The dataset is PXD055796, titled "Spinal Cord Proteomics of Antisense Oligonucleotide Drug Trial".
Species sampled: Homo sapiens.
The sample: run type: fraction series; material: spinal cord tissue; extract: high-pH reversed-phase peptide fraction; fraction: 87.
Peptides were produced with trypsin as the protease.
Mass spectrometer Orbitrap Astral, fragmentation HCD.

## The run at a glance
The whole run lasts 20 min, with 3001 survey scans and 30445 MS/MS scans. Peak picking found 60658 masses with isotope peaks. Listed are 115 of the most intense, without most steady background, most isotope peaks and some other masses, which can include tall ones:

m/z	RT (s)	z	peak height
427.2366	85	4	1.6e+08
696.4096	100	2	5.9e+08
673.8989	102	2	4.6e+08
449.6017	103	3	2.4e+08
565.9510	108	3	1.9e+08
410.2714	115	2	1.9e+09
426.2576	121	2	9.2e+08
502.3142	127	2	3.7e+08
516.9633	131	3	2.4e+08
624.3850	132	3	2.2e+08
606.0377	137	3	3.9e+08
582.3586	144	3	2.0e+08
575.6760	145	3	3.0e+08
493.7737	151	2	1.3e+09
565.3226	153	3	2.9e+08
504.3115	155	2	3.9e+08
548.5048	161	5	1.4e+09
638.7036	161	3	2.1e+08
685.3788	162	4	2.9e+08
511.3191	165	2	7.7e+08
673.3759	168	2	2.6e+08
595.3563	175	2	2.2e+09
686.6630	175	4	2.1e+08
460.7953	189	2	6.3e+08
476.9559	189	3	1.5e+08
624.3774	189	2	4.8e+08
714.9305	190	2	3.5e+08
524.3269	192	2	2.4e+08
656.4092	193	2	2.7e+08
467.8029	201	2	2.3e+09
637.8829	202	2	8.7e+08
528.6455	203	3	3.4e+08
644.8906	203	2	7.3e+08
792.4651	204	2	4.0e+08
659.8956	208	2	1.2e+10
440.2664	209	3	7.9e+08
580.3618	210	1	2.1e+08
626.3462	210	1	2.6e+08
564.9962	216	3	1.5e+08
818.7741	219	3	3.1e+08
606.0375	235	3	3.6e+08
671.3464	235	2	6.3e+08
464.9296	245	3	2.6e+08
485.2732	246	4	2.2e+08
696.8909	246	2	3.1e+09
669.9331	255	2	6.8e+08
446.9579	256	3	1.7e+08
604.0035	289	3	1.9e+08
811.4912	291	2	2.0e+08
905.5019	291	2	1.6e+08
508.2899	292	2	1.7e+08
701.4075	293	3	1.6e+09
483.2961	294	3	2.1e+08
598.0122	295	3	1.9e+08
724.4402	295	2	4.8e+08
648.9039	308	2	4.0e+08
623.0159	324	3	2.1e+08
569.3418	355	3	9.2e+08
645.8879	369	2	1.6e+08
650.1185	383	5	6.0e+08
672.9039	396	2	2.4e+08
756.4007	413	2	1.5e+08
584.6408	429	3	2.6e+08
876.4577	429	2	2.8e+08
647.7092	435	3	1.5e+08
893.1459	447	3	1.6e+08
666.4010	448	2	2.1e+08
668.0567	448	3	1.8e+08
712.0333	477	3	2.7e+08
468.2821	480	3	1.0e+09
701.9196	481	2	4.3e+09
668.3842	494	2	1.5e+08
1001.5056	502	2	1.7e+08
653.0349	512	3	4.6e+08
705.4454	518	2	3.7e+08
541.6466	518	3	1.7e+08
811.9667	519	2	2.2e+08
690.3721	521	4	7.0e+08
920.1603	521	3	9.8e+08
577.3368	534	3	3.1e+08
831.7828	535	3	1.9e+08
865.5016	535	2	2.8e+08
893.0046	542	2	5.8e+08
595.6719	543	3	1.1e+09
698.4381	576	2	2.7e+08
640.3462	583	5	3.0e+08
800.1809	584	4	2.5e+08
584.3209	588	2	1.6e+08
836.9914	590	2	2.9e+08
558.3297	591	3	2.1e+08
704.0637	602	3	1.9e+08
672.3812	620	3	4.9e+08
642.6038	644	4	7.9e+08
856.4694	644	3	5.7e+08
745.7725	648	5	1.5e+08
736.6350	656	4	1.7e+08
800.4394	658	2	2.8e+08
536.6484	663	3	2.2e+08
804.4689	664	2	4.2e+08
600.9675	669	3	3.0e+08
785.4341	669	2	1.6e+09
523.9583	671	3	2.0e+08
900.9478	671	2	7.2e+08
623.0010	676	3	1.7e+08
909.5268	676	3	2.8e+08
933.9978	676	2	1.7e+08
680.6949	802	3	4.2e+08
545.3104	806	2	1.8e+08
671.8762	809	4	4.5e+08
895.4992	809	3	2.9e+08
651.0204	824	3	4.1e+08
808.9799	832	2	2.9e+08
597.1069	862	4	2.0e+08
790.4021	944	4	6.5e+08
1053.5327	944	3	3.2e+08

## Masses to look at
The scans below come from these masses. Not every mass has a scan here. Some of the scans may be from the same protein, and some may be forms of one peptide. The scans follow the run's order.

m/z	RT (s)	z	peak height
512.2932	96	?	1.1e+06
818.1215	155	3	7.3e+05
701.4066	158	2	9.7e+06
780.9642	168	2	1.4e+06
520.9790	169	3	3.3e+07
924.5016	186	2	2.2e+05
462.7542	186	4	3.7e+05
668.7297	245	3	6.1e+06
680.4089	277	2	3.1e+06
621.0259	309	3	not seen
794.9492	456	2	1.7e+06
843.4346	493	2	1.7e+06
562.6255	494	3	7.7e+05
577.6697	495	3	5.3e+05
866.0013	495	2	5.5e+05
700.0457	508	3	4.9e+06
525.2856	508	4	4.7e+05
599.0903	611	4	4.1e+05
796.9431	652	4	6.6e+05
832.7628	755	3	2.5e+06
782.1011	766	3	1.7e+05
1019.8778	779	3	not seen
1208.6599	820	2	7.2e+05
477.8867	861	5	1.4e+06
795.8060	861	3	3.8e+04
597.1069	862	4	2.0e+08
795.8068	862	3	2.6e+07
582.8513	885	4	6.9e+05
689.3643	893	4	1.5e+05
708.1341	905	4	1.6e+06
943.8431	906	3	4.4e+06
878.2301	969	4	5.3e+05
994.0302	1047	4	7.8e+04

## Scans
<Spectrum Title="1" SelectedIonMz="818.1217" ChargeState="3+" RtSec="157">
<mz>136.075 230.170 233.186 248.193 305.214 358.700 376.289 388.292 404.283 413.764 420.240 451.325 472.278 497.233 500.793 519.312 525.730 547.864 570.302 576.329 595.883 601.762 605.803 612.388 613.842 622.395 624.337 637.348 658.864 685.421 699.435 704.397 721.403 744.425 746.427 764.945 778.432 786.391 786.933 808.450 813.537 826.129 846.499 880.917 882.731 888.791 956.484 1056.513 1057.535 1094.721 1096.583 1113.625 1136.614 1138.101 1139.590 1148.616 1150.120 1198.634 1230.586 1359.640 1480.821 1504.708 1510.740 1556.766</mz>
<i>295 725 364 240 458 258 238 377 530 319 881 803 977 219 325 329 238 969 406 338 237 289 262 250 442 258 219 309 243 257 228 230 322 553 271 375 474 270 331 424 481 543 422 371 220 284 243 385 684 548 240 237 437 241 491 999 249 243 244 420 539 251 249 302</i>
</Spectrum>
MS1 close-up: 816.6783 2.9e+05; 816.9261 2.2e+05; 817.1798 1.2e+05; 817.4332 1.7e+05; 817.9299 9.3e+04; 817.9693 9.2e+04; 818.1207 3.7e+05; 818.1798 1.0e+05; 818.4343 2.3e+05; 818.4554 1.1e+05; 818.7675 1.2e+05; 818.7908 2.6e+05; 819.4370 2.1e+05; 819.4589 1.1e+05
Ions assigned: y4++ (547.86); b1+ (420.24); y1+ (451.33); y4+ (1094.72); b5+ (778.43); whole tag (305.21); b7+ (1056.51); b2+ (519.31); b4+ (721.40); imm. Y (136.08); b9+ (1230.59)
Best match: [+304.2071]-DVTTGYDSSQPNK[+304.2071]K[+304.2071], probability 99%
Source protein: Glucose 1,6-bisphosphate synthase (PGM2L1, Q6PCE3)

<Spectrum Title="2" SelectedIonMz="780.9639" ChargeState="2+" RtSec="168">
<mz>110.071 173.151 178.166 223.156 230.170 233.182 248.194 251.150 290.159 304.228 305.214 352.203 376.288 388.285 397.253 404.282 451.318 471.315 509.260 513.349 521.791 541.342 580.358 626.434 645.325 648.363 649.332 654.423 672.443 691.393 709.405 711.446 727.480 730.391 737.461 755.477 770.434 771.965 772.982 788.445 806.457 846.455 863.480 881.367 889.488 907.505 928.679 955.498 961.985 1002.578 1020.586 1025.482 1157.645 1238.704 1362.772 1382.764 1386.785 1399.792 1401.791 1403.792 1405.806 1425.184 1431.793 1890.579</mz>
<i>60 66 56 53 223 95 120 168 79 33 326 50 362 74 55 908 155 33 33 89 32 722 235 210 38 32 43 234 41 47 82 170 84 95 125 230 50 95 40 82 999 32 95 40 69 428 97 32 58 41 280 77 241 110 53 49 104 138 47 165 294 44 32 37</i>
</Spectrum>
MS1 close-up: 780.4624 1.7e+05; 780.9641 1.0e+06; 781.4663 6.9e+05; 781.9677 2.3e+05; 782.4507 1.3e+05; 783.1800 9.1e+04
Ions assigned: y4+ (806.46); b1+ (404.28); b2+ (541.34); y5+ (907.51); a1+ (376.29); whole tag (305.21); y6+ (1020.59); y7+ (1157.65); y2+ (580.36); b3+ (654.42); b4+ (755.48); a3+ (626.43); HL internal (251.15); y1+ (451.32); b4-H2O+ (737.46); parent-H2O++ (771.97); a2+ (513.35); a4+ (727.48); y3+ (709.41); y4-H2O+ (788.45); y5-H2O+ (889.49); imm. H (110.07); HL-CO internal (223.16); y3-H2O+ (691.39); y6-H2O+ (1002.58)
Best match: [+304.2071]-VHLTPEEK[+304.2071], probability 99%
Source protein: Hemoglobin subunit beta (HBB, P68871) (or a close relative)

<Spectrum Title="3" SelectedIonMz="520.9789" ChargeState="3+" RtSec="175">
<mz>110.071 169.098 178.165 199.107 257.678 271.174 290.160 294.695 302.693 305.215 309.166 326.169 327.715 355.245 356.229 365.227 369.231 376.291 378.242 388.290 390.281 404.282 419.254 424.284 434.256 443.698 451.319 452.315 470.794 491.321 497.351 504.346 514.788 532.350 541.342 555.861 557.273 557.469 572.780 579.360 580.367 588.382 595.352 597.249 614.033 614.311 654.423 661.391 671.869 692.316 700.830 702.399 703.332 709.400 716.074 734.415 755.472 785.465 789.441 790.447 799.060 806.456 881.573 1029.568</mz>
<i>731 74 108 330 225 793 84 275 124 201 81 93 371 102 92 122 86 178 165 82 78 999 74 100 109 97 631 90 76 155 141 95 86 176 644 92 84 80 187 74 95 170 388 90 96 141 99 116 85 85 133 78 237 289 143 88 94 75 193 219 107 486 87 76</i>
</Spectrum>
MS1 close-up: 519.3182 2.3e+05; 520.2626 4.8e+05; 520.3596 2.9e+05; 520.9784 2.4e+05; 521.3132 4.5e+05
Same neutral mass as scan 2, in a different charge state and at about the same time. Shared peaks include scan 2's b1+, b2+, b3+, b4+, y1+, y2+, y3+ and y4+.
Ions assigned: b1+ (404.28); b2++ (271.17); imm. H (110.07); b2+ (541.34); y1+ (451.32); y4+ (806.46); b3++ (327.72); TP internal (199.11); y3+ (709.40); whole tag (305.22); y4-NH3+ (789.44); a1+ (376.29); b4++ (378.24); b3+ (654.42); y2+ (580.37); b4+ (755.47); b4-H2O++ (369.23)
Best match: [+304.2071]-VHLTPEEK[+304.2071], probability 99%
Source protein: Hemoglobin subunit beta (HBB, P68871) (or a close relative)

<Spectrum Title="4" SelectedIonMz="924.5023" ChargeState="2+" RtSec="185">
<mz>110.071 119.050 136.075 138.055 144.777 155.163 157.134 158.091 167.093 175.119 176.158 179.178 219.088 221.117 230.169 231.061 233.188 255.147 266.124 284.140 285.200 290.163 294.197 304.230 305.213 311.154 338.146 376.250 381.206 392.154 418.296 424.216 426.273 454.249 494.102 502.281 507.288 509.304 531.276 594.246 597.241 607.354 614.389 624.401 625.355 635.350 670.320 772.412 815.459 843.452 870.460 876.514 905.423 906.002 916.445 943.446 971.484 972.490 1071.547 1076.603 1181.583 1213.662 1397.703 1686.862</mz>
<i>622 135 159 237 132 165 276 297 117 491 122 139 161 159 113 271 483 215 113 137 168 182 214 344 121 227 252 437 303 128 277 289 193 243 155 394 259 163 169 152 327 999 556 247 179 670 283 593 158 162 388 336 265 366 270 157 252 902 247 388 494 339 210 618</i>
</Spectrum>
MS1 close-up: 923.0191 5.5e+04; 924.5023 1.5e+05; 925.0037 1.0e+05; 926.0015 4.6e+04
Ions assigned: a3+ (607.35); b6+ (972.49); b3+ (635.35); imm. H (110.07); b4+ (772.41); y2+ (614.39); b1+ (376.25); y6+ (1076.60); y7+ (1213.66); y4+ (876.51); b2+ (507.29); HAE internal (338.15); b7+ (1071.55); b9+ (1397.70); b5+ (843.45); imm. Y (136.08); whole tag (305.21)
Best match: [+304.2071]-AMQHAEVYYK[+304.2071], probability 99%
Source protein: Protein PBDC1 (PBDC1, Q9BVG4)

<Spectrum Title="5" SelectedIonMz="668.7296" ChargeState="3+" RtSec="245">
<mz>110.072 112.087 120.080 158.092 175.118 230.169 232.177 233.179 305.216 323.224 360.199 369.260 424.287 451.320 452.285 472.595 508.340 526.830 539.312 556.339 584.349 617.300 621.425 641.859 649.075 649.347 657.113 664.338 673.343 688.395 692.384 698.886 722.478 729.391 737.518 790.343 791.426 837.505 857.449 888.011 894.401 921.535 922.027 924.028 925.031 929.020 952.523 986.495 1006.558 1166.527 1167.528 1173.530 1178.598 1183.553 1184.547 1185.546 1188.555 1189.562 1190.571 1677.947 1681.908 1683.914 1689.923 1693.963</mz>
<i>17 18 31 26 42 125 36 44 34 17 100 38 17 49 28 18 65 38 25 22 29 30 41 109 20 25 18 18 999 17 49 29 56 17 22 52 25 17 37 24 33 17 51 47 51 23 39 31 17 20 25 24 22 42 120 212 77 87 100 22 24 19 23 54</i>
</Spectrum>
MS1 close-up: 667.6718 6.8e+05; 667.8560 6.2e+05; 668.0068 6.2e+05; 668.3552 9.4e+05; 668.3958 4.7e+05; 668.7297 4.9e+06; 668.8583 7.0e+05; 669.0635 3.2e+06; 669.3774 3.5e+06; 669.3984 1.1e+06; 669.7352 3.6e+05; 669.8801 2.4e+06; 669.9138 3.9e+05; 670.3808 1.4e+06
Ions assigned: y2+ (508.34); b8++ (692.38); y1+ (451.32); y3+ (621.43); b1++ (369.26); whole tag (305.22); b4++ (556.34); b1+ (737.52)
Best match: [+304.2071]-K[+304.2071]MGWTGGGLGK[+304.2071], probability 35%
Source protein: NF-kappa-B-repressing factor (NKRF, O15226), if the peptide is right

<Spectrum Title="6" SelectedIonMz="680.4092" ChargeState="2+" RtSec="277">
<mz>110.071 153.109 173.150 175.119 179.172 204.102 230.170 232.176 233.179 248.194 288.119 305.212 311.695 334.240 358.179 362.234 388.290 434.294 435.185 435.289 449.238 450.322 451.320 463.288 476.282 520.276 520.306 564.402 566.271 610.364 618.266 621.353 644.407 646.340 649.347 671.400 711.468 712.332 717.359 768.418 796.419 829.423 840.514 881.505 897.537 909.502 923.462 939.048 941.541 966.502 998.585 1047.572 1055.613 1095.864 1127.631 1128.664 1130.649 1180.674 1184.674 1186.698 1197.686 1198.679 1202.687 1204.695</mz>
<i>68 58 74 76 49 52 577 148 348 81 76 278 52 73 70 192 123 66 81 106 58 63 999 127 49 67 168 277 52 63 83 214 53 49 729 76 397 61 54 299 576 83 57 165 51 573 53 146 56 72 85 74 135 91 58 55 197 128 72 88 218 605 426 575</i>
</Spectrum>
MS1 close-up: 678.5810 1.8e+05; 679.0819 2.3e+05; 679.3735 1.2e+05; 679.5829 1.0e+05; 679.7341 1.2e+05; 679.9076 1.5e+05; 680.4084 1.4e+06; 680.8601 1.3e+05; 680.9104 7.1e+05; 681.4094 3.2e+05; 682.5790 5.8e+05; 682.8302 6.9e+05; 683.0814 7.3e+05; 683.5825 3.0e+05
Ions assigned: y1+ (451.32); b4+ (649.35); b5+ (796.42); b6+ (909.50); y3+ (711.47); a5+ (768.42); whole tag (305.21); y2+ (564.40); a4+ (621.35); b1+ (362.23); b3+ (520.31); a6+ (881.51); b2+ (463.29); a2+ (435.29); y6+ (998.59); TGEF internal (435.19); parent-H2O++ (671.40); TGE internal (288.12); a1+ (334.24); y1-NH3+ (434.29); y4+ (840.51); y5+ (897.54)
Best match: [+304.2071]-GTGEFIK[+304.2071], probability 99%
Source protein: Chloride channel CLIC-like protein 1 (CLCC1, Q96S66)

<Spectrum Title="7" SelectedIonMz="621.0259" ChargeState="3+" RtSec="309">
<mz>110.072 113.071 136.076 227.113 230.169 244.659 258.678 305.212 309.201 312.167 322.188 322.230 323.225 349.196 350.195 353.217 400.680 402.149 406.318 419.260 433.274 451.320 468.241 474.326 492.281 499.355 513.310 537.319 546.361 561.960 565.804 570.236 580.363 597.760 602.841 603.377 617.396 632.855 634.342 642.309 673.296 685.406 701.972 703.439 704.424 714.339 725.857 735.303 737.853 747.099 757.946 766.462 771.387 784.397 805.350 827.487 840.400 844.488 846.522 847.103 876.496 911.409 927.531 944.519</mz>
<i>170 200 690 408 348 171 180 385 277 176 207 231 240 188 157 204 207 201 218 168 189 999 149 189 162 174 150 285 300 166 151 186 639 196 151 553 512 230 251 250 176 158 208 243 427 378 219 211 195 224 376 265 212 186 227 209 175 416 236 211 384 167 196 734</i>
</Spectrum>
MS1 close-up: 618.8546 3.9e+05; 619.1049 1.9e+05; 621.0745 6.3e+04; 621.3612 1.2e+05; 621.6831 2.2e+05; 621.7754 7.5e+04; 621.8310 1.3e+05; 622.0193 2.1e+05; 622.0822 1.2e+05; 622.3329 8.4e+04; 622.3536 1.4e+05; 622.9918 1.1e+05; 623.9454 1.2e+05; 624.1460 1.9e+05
Ions assigned: y1+ (451.32); imm. Y (136.08); y2+ (580.36); b3+ (617.40); b4+ (704.42); whole tag (305.21); b2+ (546.36); y4+ (766.46); b1+ (433.27); y5++ (419.26)
Best match: [+304.2071]-QLASRYASVEK[+304.2071] picked at isotope +1, probability 90%
Source protein: Growth arrest-specific protein 7 (GAS7, O60861)

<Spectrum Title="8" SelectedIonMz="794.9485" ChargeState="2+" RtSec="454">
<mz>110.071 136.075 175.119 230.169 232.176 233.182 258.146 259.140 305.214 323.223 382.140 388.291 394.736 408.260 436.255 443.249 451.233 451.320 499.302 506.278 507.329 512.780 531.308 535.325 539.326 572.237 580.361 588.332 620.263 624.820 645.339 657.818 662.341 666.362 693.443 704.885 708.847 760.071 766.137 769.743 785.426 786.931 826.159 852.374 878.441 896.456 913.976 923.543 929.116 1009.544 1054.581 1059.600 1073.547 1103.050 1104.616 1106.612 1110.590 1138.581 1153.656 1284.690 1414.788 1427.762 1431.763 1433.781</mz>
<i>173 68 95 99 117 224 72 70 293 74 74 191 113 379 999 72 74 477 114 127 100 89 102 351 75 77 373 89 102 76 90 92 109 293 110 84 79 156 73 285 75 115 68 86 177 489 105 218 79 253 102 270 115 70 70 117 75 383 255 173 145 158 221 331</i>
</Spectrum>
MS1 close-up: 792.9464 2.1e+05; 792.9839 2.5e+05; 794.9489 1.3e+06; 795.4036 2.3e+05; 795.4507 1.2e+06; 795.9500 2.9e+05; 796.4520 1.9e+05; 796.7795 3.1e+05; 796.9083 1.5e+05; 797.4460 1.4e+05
Ions assigned: b1+ (436.26); b5+ (896.46); y1+ (451.32); b7+ (1138.58); a1+ (408.26); y2+ (580.36); b2+ (535.33); b3+ (666.36); whole tag (305.21); y7+ (1153.66); b6+ (1009.54); y5+ (923.54); b5-H2O+ (878.44); y3+ (693.44); y6+ (1054.58); a2+ (507.33); a7+ (1110.59)
Best match: [+304.2071]-MVMETIEK[+304.2071], probability 99%
Source protein: Splicing factor 3B subunit 1 (SF3B1, O75533)

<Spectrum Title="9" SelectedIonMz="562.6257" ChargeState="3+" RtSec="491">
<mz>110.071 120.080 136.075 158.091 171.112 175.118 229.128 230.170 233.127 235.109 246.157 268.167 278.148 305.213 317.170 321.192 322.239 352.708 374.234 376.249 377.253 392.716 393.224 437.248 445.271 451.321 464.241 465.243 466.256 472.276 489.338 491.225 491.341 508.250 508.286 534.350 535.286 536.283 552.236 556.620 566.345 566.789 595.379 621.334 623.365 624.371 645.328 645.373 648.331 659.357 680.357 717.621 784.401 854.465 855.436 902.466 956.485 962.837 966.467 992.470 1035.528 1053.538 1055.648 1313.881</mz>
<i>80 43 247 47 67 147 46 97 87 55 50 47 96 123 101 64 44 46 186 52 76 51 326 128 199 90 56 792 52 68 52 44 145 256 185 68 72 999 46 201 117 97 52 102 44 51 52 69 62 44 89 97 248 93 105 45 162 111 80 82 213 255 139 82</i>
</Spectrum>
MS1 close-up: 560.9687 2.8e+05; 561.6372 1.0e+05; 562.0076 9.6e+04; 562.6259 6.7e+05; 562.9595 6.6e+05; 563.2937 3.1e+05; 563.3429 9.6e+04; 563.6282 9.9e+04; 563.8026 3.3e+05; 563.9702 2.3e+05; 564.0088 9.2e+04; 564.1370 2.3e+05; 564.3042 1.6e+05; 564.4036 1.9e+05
Ions assigned: b2+ (536.28); b1+ (465.24); y3+ (393.22); y4+ (508.25); y9+ (1053.54); y6+ (784.40); imm. Y (136.08); y9-H2O+ (1035.53); parent-H2O+++ (556.62); a2+ (508.29); y8+ (956.49); y1+ (175.12); a1+ (437.25); whole tag (305.21); y7+ (855.44); y5+ (621.33); y10-H2O++ (566.79); AY internal (235.11); y2+ (246.16); y1-NH3+ (158.09); y2-NH3+ (229.13); b6+ (902.47); y4-NH3+ (491.23); imm. F (120.08)
Best match: [+304.2071]-C[+57.0215]APPTAYIDFAR, probability 99%
Source protein: Triosephosphate isomerase (TPI1, P60174)

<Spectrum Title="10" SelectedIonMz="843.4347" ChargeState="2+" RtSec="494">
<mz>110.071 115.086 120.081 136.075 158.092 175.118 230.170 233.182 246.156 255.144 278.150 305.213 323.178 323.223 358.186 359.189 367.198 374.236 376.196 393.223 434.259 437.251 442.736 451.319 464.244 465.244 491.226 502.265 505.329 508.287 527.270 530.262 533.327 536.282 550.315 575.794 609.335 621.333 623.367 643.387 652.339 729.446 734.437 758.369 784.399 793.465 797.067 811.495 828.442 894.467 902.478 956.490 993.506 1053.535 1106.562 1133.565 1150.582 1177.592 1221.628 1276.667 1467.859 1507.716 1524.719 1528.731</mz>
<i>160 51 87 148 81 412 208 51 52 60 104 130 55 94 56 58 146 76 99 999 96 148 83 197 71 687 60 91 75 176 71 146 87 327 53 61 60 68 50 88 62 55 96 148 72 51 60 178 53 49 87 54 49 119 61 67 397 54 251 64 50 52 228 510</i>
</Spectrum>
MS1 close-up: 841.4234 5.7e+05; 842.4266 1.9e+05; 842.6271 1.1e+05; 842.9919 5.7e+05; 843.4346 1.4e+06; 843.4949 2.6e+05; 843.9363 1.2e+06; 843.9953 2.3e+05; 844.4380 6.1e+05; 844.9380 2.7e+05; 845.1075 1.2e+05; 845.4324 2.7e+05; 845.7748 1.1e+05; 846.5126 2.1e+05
The same neutral mass as scan 9, at another charge and at about the same time. Recurring here: scan 9's b6+, y1+, y2+, y3+, y5+, y6+, y8+ and y9+.
Ions assigned: y3+ (393.22); b1+ (465.24); y1+ (175.12); y10+ (1150.58); b2+ (536.28); y11+ (1221.63); a2+ (508.29); imm. Y (136.08); a1+ (437.25); APPT internal (367.20); PPTAY internal (530.26); whole tag (305.21); y9+ (1053.54); y3-NH3+ (376.20); imm. F (120.08); b6+ (902.48); y1-NH3+ (158.09); y6+ (784.40); y9++ (527.27); y5+ (621.33); y10-NH3+ (1133.57); y10++ (575.79); y4-NH3+ (491.23); y8+ (956.49); y2+ (246.16)
Best match: [+304.2071]-C[+57.0215]APPTAYIDFAR, probability 99%
Source protein: Triosephosphate isomerase (TPI1, P60174)

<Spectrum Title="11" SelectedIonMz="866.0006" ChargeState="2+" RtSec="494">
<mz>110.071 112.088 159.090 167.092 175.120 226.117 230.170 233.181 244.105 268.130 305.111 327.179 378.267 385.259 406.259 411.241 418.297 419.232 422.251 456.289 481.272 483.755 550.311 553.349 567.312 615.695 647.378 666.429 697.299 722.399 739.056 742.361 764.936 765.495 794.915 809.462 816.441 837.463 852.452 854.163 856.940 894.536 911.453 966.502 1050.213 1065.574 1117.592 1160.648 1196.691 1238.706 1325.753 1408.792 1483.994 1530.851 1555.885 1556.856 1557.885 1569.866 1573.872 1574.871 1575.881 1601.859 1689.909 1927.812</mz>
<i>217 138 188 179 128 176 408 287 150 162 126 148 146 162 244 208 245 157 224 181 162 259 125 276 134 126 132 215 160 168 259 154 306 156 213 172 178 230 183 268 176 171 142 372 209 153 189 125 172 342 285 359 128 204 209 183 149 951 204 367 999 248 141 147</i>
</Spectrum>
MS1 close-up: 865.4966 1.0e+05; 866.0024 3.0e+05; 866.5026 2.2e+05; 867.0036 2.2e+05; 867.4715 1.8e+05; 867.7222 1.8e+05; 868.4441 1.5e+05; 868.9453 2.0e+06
Ions assigned: b7+ (966.50); y12+ (1238.71); y13+ (1325.75); y5+ (553.35); b1+ (406.26); b6+ (837.46); y6+ (666.43); b13+ (1556.86); y4+ (456.29); a6+ (809.46); y8+ (894.54); y3+ (385.26); y7+ (765.50); b8+ (1065.57); a1+ (378.27); y1+ (175.12); b9-H2O+ (1160.65); b3+ (550.31)
Best match: [+304.2071]-TSGSTVEVIPALPR, probability 99%
Source protein: Trafficking protein particle complex subunit 9 (TRAPPC9, Q96Q05)

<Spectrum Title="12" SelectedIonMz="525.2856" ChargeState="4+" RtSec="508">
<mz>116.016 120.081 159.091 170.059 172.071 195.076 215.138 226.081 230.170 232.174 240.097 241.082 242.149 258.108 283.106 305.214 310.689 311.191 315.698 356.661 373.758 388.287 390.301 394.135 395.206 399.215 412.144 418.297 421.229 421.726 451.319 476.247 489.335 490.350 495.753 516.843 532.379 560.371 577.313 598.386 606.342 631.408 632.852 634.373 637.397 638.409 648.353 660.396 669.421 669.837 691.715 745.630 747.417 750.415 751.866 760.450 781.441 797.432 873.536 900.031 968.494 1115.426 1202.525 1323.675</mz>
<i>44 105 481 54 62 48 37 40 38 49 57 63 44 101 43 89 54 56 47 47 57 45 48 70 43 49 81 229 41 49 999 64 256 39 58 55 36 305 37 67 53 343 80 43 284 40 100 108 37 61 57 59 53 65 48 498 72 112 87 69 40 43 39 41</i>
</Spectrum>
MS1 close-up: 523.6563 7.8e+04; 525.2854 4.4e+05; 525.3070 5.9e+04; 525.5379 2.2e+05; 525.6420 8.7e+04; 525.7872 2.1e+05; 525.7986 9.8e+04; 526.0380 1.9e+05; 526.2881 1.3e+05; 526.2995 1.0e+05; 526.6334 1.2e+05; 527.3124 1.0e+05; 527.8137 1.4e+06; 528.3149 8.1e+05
Ions assigned: y1+ (451.32); b5+ (760.45); imm. W (159.09); b4+ (631.41); b3+ (560.37); y2+ (637.40); b2+ (489.34); b1+ (418.30); y3+ (797.43); QE internal (258.11); whole tag (305.21); b6+ (873.54); NG internal (172.07); y8++ (669.84); QE-H2O internal (240.10); y2-NH3++ (310.69); y3++ (399.22); a1+ (390.30); LQ internal (242.15); y5+ (968.49); a3+ (532.38)
Best match: [+304.2071]-LAAAELQENGC[+57.0215]WK[+304.2071], probability 99%
Source protein: Glucose 1,6-bisphosphate synthase (PGM2L1, Q6PCE3)

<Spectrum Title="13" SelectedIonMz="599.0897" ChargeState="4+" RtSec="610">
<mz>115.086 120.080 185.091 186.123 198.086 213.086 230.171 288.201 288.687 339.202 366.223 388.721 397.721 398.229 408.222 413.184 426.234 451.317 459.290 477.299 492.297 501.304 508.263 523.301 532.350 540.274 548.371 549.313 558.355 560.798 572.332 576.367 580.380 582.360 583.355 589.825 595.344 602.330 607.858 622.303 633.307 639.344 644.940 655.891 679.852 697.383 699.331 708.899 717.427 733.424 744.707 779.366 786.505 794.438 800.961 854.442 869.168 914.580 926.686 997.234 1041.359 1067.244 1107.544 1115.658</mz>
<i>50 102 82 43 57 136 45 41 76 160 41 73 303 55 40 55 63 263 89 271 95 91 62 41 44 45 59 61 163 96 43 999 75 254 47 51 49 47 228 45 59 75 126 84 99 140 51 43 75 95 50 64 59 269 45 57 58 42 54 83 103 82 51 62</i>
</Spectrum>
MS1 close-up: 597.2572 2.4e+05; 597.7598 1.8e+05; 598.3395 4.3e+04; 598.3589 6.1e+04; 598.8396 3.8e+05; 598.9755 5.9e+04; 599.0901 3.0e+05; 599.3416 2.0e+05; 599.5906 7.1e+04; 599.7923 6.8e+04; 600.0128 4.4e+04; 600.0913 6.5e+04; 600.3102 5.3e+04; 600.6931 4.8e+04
Ions assigned: b3+ (576.37); y4++ (397.72); b2+ (477.30); y4+ (794.44); y1+ (451.32); y2+ (582.36); b3-H2O+ (558.36); PLQ internal (339.20); y3+ (697.38); PD internal (213.09); b2-H2O+ (459.29); PD-CO internal (185.09); PLQSNV internal (639.34); y4-H2O++ (388.72); PLQS internal (426.23); a3+ (548.37); b5+ (786.51); y8++ (589.83); PLQSN internal (540.27)
Best match: [+304.2071]-ATVPLQSNVIEAAPDMK[+304.2071] picked at isotope +1, probability 99%
Source protein: DnaJ homolog subfamily C member 13 (DNAJC13, O75165)

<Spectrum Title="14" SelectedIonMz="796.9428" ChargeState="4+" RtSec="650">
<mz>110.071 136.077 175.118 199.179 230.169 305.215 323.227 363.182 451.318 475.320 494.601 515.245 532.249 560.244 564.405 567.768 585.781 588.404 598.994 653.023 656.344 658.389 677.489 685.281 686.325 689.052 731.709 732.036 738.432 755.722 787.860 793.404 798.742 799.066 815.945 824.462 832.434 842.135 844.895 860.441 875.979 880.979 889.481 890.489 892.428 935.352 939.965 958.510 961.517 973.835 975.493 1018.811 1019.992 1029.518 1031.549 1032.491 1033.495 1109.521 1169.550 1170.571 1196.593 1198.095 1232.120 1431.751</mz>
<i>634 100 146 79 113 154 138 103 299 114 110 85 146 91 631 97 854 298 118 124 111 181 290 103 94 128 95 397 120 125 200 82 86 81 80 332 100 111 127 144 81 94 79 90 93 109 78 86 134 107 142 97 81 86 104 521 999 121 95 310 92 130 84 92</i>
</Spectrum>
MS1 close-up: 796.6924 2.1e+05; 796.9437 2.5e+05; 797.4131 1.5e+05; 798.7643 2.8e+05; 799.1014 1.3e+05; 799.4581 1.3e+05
Ions assigned: imm. H (110.07); y2+ (564.41); b14+++ (732.04); b10++ (824.46); y1+ (451.32); b3+ (588.40); y3+ (677.49); whole tag (305.22); b15+++ (755.72); b8++ (738.43); b2+ (475.32); b13-NH3++ (1031.55); imm. Y (136.08); b11-H2O++ (880.98); b12++ (958.51); b16+++ (798.74); b10-NH3++ (815.95)
Best match: [+304.2071]-LGLPDENK[+304.2071]GDMHYDAEIILK[+304.2071] picked at isotope +1, probability 99%
Source protein: Chloride channel CLIC-like protein 1 (CLCC1, Q96S66)

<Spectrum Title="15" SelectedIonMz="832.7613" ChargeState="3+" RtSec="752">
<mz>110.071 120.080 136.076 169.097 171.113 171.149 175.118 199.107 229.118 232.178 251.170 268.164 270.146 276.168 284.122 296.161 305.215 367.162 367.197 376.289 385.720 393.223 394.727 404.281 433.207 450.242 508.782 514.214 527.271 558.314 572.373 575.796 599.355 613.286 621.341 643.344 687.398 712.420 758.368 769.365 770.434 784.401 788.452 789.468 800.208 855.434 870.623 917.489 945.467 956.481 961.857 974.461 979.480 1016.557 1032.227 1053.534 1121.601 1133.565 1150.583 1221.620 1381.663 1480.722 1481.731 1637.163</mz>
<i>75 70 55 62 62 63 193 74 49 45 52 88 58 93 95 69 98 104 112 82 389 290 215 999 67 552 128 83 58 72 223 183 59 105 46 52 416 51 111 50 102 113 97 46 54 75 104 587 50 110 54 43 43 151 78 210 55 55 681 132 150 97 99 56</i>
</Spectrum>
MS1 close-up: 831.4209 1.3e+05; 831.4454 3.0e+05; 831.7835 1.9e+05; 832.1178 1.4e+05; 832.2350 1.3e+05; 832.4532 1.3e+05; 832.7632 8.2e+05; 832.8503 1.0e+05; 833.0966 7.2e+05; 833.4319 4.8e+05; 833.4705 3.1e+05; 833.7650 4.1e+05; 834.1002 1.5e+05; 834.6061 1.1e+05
Compared with scan 9, this peptide measures about 810.41 Da heavier. Shared peaks include that scan's y1+, y3+, y5+, y6+, y7+, y8+ and y9+.
Ions assigned: b1+ (404.28); y10+ (1150.58); b6+ (917.49); b4+ (687.40); y3+ (393.22); b3+ (572.37); y9+ (1053.53); y1+ (175.12); y10++ (575.80); b7+ (1016.56); y12+ (1381.66); y11+ (1221.62); y6+ (784.40); APPT internal (367.20); y8+ (956.48); b5-H2O+ (770.43); y13+ iso1 (1481.73); whole tag (305.22); b5+ (788.45); y13+ (1480.72); PAD internal (284.12); PADTE internal (514.21); a1+ (376.29); y7+ (855.43); PT internal (199.11); imm. F (120.08); PPT internal (296.16); PTAY internal (433.21); PA internal (169.10); PT-CO internal (171.11); PTA internal (270.15); y9++ (527.27); y10-NH3+ (1133.57); imm. Y (136.08); PPTAYI internal (643.34); EV internal (229.12); y5+ (621.34)
Best match: [+304.2071]-VPADTEVVC[+57.0215]APPTAYIDFAR, probability 99%
Source protein: Triosephosphate isomerase (TPI1, P60174)

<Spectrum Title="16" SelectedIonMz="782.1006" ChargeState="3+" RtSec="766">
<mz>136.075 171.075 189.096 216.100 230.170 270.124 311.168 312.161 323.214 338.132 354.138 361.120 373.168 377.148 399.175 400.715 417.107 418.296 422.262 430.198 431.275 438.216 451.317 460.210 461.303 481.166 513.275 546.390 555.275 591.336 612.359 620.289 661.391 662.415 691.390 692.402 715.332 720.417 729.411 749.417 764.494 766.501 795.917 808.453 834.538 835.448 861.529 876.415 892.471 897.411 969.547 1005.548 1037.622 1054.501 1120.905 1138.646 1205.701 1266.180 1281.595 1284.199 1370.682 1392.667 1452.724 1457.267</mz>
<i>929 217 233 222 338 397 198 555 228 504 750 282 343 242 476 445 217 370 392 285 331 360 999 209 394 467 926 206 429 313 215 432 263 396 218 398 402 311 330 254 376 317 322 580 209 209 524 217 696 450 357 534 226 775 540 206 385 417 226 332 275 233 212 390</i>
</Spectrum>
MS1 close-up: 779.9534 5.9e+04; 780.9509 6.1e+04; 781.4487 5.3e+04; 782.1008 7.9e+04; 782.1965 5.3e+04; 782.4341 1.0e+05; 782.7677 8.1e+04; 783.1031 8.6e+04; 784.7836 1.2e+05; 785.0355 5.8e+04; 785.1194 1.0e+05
Ions assigned: y1+ (451.32); imm. Y (136.08); b7+ (892.47); b8+ (1005.55); y5+ (861.53); y5-H2O++ (422.26); y4+ (764.49); b1+ (418.30); SGLD internal (373.17); y5++ (431.28); b11+ (1370.68); b4+ (691.39); b6+ (835.45)
Best match: [+304.2071]-LEGSGSGLDSYLPELAK[+304.2071], probability 99%
Source protein: Dedicator of cytokinesis protein 9 (DOCK9, Q9BZ29)

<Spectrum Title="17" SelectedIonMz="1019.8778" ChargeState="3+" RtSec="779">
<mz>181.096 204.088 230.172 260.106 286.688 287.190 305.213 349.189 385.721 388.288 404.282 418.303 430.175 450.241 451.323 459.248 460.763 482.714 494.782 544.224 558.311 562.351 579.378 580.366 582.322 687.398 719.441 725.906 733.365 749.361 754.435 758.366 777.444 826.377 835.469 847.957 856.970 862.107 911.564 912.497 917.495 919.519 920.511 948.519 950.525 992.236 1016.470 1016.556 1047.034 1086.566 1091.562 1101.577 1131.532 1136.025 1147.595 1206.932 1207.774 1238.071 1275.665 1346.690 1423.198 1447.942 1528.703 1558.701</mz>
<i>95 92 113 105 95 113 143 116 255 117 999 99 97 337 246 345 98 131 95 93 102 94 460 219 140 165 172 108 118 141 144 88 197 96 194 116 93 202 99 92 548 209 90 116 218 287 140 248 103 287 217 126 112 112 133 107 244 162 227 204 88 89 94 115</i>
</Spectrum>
Compared with scan 15, this peptide measures about 561.35 Da heavier. The peaks in common include scan 15's b1+, b4+, b6+ and b7+.
Ions assigned: b1+ (404.28); b6+ (917.50); b7+ (1016.56); y1+ (451.32); b9+ (1275.67); y2+ (580.37); b10+ (1346.69); y3-NH3+ (719.44); b4+ (687.40); whole tag (305.21); y12-NH3++ (847.96); y2-H2O+ (562.35)
Best match: [+304.2071]-VPADTEVVC[+57.0215]APPTAYIDFARQ[+0.9840]K[+304.2071], probability 80% / [+304.2071]-VPADTEVVC[+57.0215]APPTAYIDFARQK[+304.2071] picked at isotope +1, probability 5%
Source protein: Triosephosphate isomerase (TPI1, P60174)

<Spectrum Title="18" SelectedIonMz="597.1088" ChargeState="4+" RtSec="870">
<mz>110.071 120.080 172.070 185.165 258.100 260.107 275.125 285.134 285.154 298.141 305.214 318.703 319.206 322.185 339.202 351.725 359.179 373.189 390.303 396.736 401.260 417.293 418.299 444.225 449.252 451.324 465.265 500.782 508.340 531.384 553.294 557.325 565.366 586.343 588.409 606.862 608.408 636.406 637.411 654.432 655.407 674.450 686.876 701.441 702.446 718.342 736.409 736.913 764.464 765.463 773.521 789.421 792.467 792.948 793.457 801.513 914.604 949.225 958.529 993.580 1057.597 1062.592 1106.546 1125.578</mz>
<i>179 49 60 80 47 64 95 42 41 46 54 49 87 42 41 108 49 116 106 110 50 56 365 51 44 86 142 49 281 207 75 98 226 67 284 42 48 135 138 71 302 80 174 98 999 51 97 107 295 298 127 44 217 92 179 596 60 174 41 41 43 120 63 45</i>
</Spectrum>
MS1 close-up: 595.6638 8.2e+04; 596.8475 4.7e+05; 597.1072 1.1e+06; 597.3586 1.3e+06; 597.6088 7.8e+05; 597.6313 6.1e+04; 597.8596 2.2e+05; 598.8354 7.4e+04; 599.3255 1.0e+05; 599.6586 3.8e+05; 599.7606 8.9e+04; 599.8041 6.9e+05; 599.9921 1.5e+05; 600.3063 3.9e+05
Ions assigned: b4+ (702.45); b5+ (801.51); b1+ (418.30); y3+ (655.41); b3+ (588.41); y2+ (508.34); y4+ (792.47); b2+ (531.38); imm. H (110.07); y9++ (686.88); y5++ (465.27); a5+ (773.52); LVC[+57.0215] internal (373.19); y4++ (396.74); y10++ iso1 (736.91); a1+ (390.30); y7++ (557.33); y10++ (736.41); HH internal (275.13); y11++ (792.95); y1+ (451.32); a4+ (674.45); VC[+57.0215] internal (260.11); b6+ (914.60); GN internal (172.07); whole tag (305.21); C[+57.0215]VLA internal (444.23); y6++ (500.78); imm. F (120.08); HF internal (285.13); LAH internal (322.19); y8++ (606.86); LGN internal (285.15)
Best match: [+304.2071]-LLGNVLVC[+57.0215]VLAHHFGK[+304.2071], probability 99%
Source protein: Hemoglobin subunit beta (HBB, P68871) (or a close relative)

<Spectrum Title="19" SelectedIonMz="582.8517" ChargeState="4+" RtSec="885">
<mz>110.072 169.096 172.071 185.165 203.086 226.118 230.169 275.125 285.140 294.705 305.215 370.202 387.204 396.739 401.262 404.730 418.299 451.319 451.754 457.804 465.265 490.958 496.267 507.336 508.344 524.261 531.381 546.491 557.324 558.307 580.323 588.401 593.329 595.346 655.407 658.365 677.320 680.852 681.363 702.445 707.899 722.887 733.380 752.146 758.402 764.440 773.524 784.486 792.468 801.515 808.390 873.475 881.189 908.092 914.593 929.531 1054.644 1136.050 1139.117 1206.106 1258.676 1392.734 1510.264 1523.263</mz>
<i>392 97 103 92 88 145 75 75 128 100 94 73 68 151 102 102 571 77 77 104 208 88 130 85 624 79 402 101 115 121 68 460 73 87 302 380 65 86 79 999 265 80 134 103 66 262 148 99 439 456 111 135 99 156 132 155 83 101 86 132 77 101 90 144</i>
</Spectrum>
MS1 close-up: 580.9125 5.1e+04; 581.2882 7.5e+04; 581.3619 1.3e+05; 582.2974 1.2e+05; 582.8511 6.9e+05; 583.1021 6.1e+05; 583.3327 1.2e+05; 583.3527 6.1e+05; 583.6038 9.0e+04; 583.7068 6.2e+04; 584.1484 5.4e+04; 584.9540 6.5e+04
Compared with scan 18, the neutral mass is about 57.03 Da lighter. The peaks in common include that scan's b6+, y1+, y2+, y3+, y4+, y4++, y5++ and y7++. Moved by the same mass, divided by the ion's charge: scan 18's y9++ to 658.37, y10++ to 707.90, y11++ to 764.44.
Ions assigned: b4+ (702.45); y2+ (508.34); b1+ (418.30); b3+ (588.40); b5+ (801.52); y4+ (792.47); b2+ (531.38); imm. H (110.07); y9++ (658.37); y3+ (655.41); y10++ (707.90); y11++ (764.44); y5++ (465.27); y5+ (929.53); y4++ (396.74); a5+ (773.52); b6+ (914.59); y7++ (557.32); GN internal (172.07); b5-NH3+ (784.49); whole tag (305.22); VC internal (203.09); y1+ (451.32); HH internal (275.13); CVLA internal (387.20)
Best match: [+304.2071]-LLGNVLVCVLAHHFGK[+304.2071], probability 99%
Source protein: Hemoglobin subunit beta (HBB, P68871) (or a close relative)

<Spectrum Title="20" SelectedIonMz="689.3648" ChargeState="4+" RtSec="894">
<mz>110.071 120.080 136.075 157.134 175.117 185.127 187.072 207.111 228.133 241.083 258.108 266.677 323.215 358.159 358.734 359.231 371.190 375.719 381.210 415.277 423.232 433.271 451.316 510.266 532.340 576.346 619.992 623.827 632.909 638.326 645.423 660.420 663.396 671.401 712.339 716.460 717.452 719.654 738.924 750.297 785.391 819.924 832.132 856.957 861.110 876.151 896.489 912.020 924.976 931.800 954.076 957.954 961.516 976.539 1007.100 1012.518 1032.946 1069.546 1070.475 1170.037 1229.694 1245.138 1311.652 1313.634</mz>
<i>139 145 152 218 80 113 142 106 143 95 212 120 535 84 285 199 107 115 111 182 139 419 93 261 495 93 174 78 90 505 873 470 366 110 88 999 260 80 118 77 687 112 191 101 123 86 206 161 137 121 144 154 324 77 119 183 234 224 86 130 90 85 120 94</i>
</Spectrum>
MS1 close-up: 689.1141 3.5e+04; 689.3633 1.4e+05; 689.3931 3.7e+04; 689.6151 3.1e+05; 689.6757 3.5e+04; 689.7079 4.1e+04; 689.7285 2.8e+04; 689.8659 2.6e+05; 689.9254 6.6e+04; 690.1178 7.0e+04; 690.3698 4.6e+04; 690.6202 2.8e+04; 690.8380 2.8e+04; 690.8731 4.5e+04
Ions assigned: b4+ (716.46); b3+ (645.42); y6+ (785.39); y5+ (638.33); b2+ (532.34); b1+ (433.27); y4+ (510.27); y9+ (1069.55); ADA internal (258.11); y8+ (1012.52); imm. F (120.08); y3+ (423.23); y11+ (1311.65); ALAD internal (371.19); y12-NH3++ (712.34); VEE internal (358.16); y1+ (175.12)
Best match: [+304.2071]-QVIALADAVEENQGNLFQSFTR, probability 99%
Source protein: Protein PTHB1 (BBS9, Q3SYG4)

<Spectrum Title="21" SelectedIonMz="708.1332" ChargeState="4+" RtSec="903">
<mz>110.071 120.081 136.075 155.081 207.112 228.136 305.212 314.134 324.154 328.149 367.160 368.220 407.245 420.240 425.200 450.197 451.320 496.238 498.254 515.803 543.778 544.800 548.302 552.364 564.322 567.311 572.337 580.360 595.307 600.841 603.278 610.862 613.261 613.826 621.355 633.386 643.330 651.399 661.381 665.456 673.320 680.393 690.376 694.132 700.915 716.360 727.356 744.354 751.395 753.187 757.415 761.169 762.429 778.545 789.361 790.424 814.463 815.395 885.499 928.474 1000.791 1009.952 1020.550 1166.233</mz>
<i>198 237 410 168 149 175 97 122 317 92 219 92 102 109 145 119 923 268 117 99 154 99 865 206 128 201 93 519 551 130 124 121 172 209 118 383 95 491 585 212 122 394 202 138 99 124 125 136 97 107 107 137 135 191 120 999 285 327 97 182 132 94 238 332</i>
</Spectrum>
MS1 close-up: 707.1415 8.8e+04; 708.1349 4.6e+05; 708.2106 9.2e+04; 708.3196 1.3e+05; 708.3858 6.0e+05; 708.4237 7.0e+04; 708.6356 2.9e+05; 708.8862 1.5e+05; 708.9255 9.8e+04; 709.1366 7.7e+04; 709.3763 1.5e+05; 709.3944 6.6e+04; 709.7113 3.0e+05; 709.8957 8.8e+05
Ions assigned: b5+ (790.42); y1+ (451.32); b3+ (548.30); b4+ (661.38); y2+ (580.36); y3+ (651.40); imm. Y (136.08); y3-H2O+ (633.39); y4+ (814.46); y16++ (1020.55); PGPD internal (367.16); LN internal (228.14); PG internal (155.08); a5+ (762.43); PDT internal (314.13); b1+ (420.24); y5+ (885.50); whole tag (305.21)
Best match: [+304.2071]-DAGIEPGPDTYLALLNAYAEK[+304.2071], probability 90%
Source protein: Leucine-rich PPR motif-containing protein, mitochondrial (LRPPRC, P42704)

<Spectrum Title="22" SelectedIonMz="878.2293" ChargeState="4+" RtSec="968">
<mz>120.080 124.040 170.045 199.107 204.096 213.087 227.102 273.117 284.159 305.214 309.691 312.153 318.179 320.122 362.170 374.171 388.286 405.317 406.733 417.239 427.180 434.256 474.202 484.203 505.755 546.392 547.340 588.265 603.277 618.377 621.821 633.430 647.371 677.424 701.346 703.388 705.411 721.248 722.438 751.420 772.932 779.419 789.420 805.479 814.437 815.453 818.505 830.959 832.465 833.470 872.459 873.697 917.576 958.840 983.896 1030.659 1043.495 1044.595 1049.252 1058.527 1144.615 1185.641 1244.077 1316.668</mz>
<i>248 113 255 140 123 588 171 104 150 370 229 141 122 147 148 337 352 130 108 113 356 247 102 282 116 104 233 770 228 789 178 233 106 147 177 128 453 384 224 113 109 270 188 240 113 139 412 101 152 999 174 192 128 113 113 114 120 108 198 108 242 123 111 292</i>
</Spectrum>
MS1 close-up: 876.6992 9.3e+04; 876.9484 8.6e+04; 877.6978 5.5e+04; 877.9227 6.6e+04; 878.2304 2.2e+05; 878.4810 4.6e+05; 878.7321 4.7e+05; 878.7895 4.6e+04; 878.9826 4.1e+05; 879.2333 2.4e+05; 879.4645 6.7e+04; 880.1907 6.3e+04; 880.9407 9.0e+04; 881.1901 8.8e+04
Ions assigned: b5+ (833.47); b3+ (618.38); PEFVD internal (588.27); b4+ (705.41); whole tag (305.21); PDVD internal (427.18); PEF internal (374.17); b10+ (1316.67); PDVDG internal (484.20); imm. F (120.08); b1+ (434.26); b8+ (1144.62); b2+ (547.34); PEFVDI internal (701.35); FVD internal (362.17); DGF internal (320.12); PDV internal (312.15); b5-H2O+ (815.45); y2+ (204.10); GFL internal (318.18); GGAS internal (273.12)
Best match: [+304.2071]-ELASQPDVDGFLVGGASLK[+304.2071]PEFVDIINA, probability 90%
Source protein: Triosephosphate isomerase (TPI1, P60174)

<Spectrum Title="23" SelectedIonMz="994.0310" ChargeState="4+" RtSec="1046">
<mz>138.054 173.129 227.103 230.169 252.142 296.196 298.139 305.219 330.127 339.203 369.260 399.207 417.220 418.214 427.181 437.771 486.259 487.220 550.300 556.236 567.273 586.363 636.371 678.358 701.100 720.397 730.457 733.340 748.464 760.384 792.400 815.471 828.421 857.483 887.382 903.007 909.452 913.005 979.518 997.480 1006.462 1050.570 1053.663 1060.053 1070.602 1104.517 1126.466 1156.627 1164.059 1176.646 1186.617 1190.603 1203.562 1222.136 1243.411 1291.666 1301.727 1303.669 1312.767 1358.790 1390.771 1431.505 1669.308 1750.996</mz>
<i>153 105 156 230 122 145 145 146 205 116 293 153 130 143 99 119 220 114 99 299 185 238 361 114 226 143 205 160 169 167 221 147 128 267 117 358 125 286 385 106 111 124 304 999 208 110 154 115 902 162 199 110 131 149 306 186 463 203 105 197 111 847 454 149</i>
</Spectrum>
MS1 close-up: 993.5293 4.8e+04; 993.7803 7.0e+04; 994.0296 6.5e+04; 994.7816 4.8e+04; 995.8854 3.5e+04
Ions assigned: y6+ (792.40); b10+ (1303.67); y3-H2O+ (399.21); y3+ (417.22); b9-H2O+ (1156.63)
Best match: [+304.2071]-ATASLPEAEELIAPGTPIQFDIVLPATEFLDQNR picked at isotope +2, probability 60%
Source protein: DCC-interacting protein 13-beta (APPL2, Q8NEU8), if the peptide is right

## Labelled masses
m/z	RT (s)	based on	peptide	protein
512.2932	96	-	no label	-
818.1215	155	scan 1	[+304.2071]-DVTTGYDSSQPNK[+304.2071]K[+304.2071]	PGM2L1
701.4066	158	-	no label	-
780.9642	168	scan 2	[+304.2071]-VHLTPEEK[+304.2071]	HBB (or a close relative)
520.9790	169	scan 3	[+304.2071]-VHLTPEEK[+304.2071]	HBB (or a close relative)
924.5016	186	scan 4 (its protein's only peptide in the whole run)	[+304.2071]-AMQHAEVYYK[+304.2071]	PBDC1 (rests on one peptide)
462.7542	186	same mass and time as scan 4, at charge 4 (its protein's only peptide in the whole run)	[+304.2071]-AMQHAEVYYK[+304.2071]	PBDC1 (rests on one peptide)
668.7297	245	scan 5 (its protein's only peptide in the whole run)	[+304.2071]-K[+304.2071]MGWTGGGLGK[+304.2071] (only a guess)	NKRF, if the peptide is right (rests on one peptide)
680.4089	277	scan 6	[+304.2071]-GTGEFIK[+304.2071]	CLCC1
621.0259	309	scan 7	[+304.2071]-QLASRYASVEK[+304.2071] picked at isotope +1	GAS7
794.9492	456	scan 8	[+304.2071]-MVMETIEK[+304.2071]	SF3B1
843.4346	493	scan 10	[+304.2071]-C[+57.0215]APPTAYIDFAR	TPI1
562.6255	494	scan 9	[+304.2071]-C[+57.0215]APPTAYIDFAR	TPI1
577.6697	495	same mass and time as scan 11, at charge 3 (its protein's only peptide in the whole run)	[+304.2071]-TSGSTVEVIPALPR	TRAPPC9 (rests on one peptide)
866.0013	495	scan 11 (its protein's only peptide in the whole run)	[+304.2071]-TSGSTVEVIPALPR	TRAPPC9 (rests on one peptide)
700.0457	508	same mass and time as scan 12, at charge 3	[+304.2071]-LAAAELQENGC[+57.0215]WK[+304.2071]	PGM2L1
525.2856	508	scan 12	[+304.2071]-LAAAELQENGC[+57.0215]WK[+304.2071]	PGM2L1
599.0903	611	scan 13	[+304.2071]-ATVPLQSNVIEAAPDMK[+304.2071] picked at isotope +1	DNAJC13
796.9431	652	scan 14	[+304.2071]-LGLPDENK[+304.2071]GDMHYDAEIILK[+304.2071] picked at isotope +1	CLCC1
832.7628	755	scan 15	[+304.2071]-VPADTEVVC[+57.0215]APPTAYIDFAR	TPI1
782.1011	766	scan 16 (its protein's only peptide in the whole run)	[+304.2071]-LEGSGSGLDSYLPELAK[+304.2071]	DOCK9 (rests on one peptide)
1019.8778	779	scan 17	[+304.2071]-VPADTEVVC[+57.0215]APPTAYIDFARQ[+0.9840]K[+304.2071] (uncertain)	TPI1
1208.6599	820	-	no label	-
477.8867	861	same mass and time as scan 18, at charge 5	[+304.2071]-LLGNVLVC[+57.0215]VLAHHFGK[+304.2071]	HBB (or a close relative)
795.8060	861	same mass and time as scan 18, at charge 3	[+304.2071]-LLGNVLVC[+57.0215]VLAHHFGK[+304.2071]	HBB (or a close relative)
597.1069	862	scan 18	[+304.2071]-LLGNVLVC[+57.0215]VLAHHFGK[+304.2071]	HBB (or a close relative)
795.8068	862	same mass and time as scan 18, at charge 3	[+304.2071]-LLGNVLVC[+57.0215]VLAHHFGK[+304.2071]	HBB (or a close relative)
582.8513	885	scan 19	[+304.2071]-LLGNVLVCVLAHHFGK[+304.2071]	HBB (or a close relative)
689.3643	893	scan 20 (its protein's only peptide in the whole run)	[+304.2071]-QVIALADAVEENQGNLFQSFTR	BBS9 (rests on one peptide)
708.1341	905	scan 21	[+304.2071]-DAGIEPGPDTYLALLNAYAEK[+304.2071]	LRPPRC
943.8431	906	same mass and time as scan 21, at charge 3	[+304.2071]-DAGIEPGPDTYLALLNAYAEK[+304.2071]	LRPPRC
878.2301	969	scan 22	[+304.2071]-ELASQPDVDGFLVGGASLK[+304.2071]PEFVDIINA	TPI1
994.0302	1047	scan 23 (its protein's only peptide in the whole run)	[+304.2071]-ATASLPEAEELIAPGTPIQFDIVLPATEFLDQNR picked at isotope +2 (uncertain)	APPL2, if the peptide is right (rests on one peptide)

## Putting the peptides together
- Scans 1 and 12: 2 peptides of Glucose 1,6-bisphosphate synthase (PGM2L1, Q6PCE3). These scans cover residues 338-350 and 530-543 of its 622 residues.
- Scans 2, 3, 18 and 19: 2 peptides of Hemoglobin subunit beta (HBB, P68871). These scans cover residues 2-9 and 106-121 of its 147 residues. 1 of the peptides could also come from a close relative.
- Scans 6 and 14: 2 peptides of Chloride channel CLIC-like protein 1 (CLCC1, Q96S66). These scans cover residues 111-130 and 318-324 of its 551 residues.
- Scans 9, 10, 15, 17 and 22: 4 peptides of Triosephosphate isomerase (TPI1, P60174). These scans cover residues 34-55 and 220-247 of its 249 residues.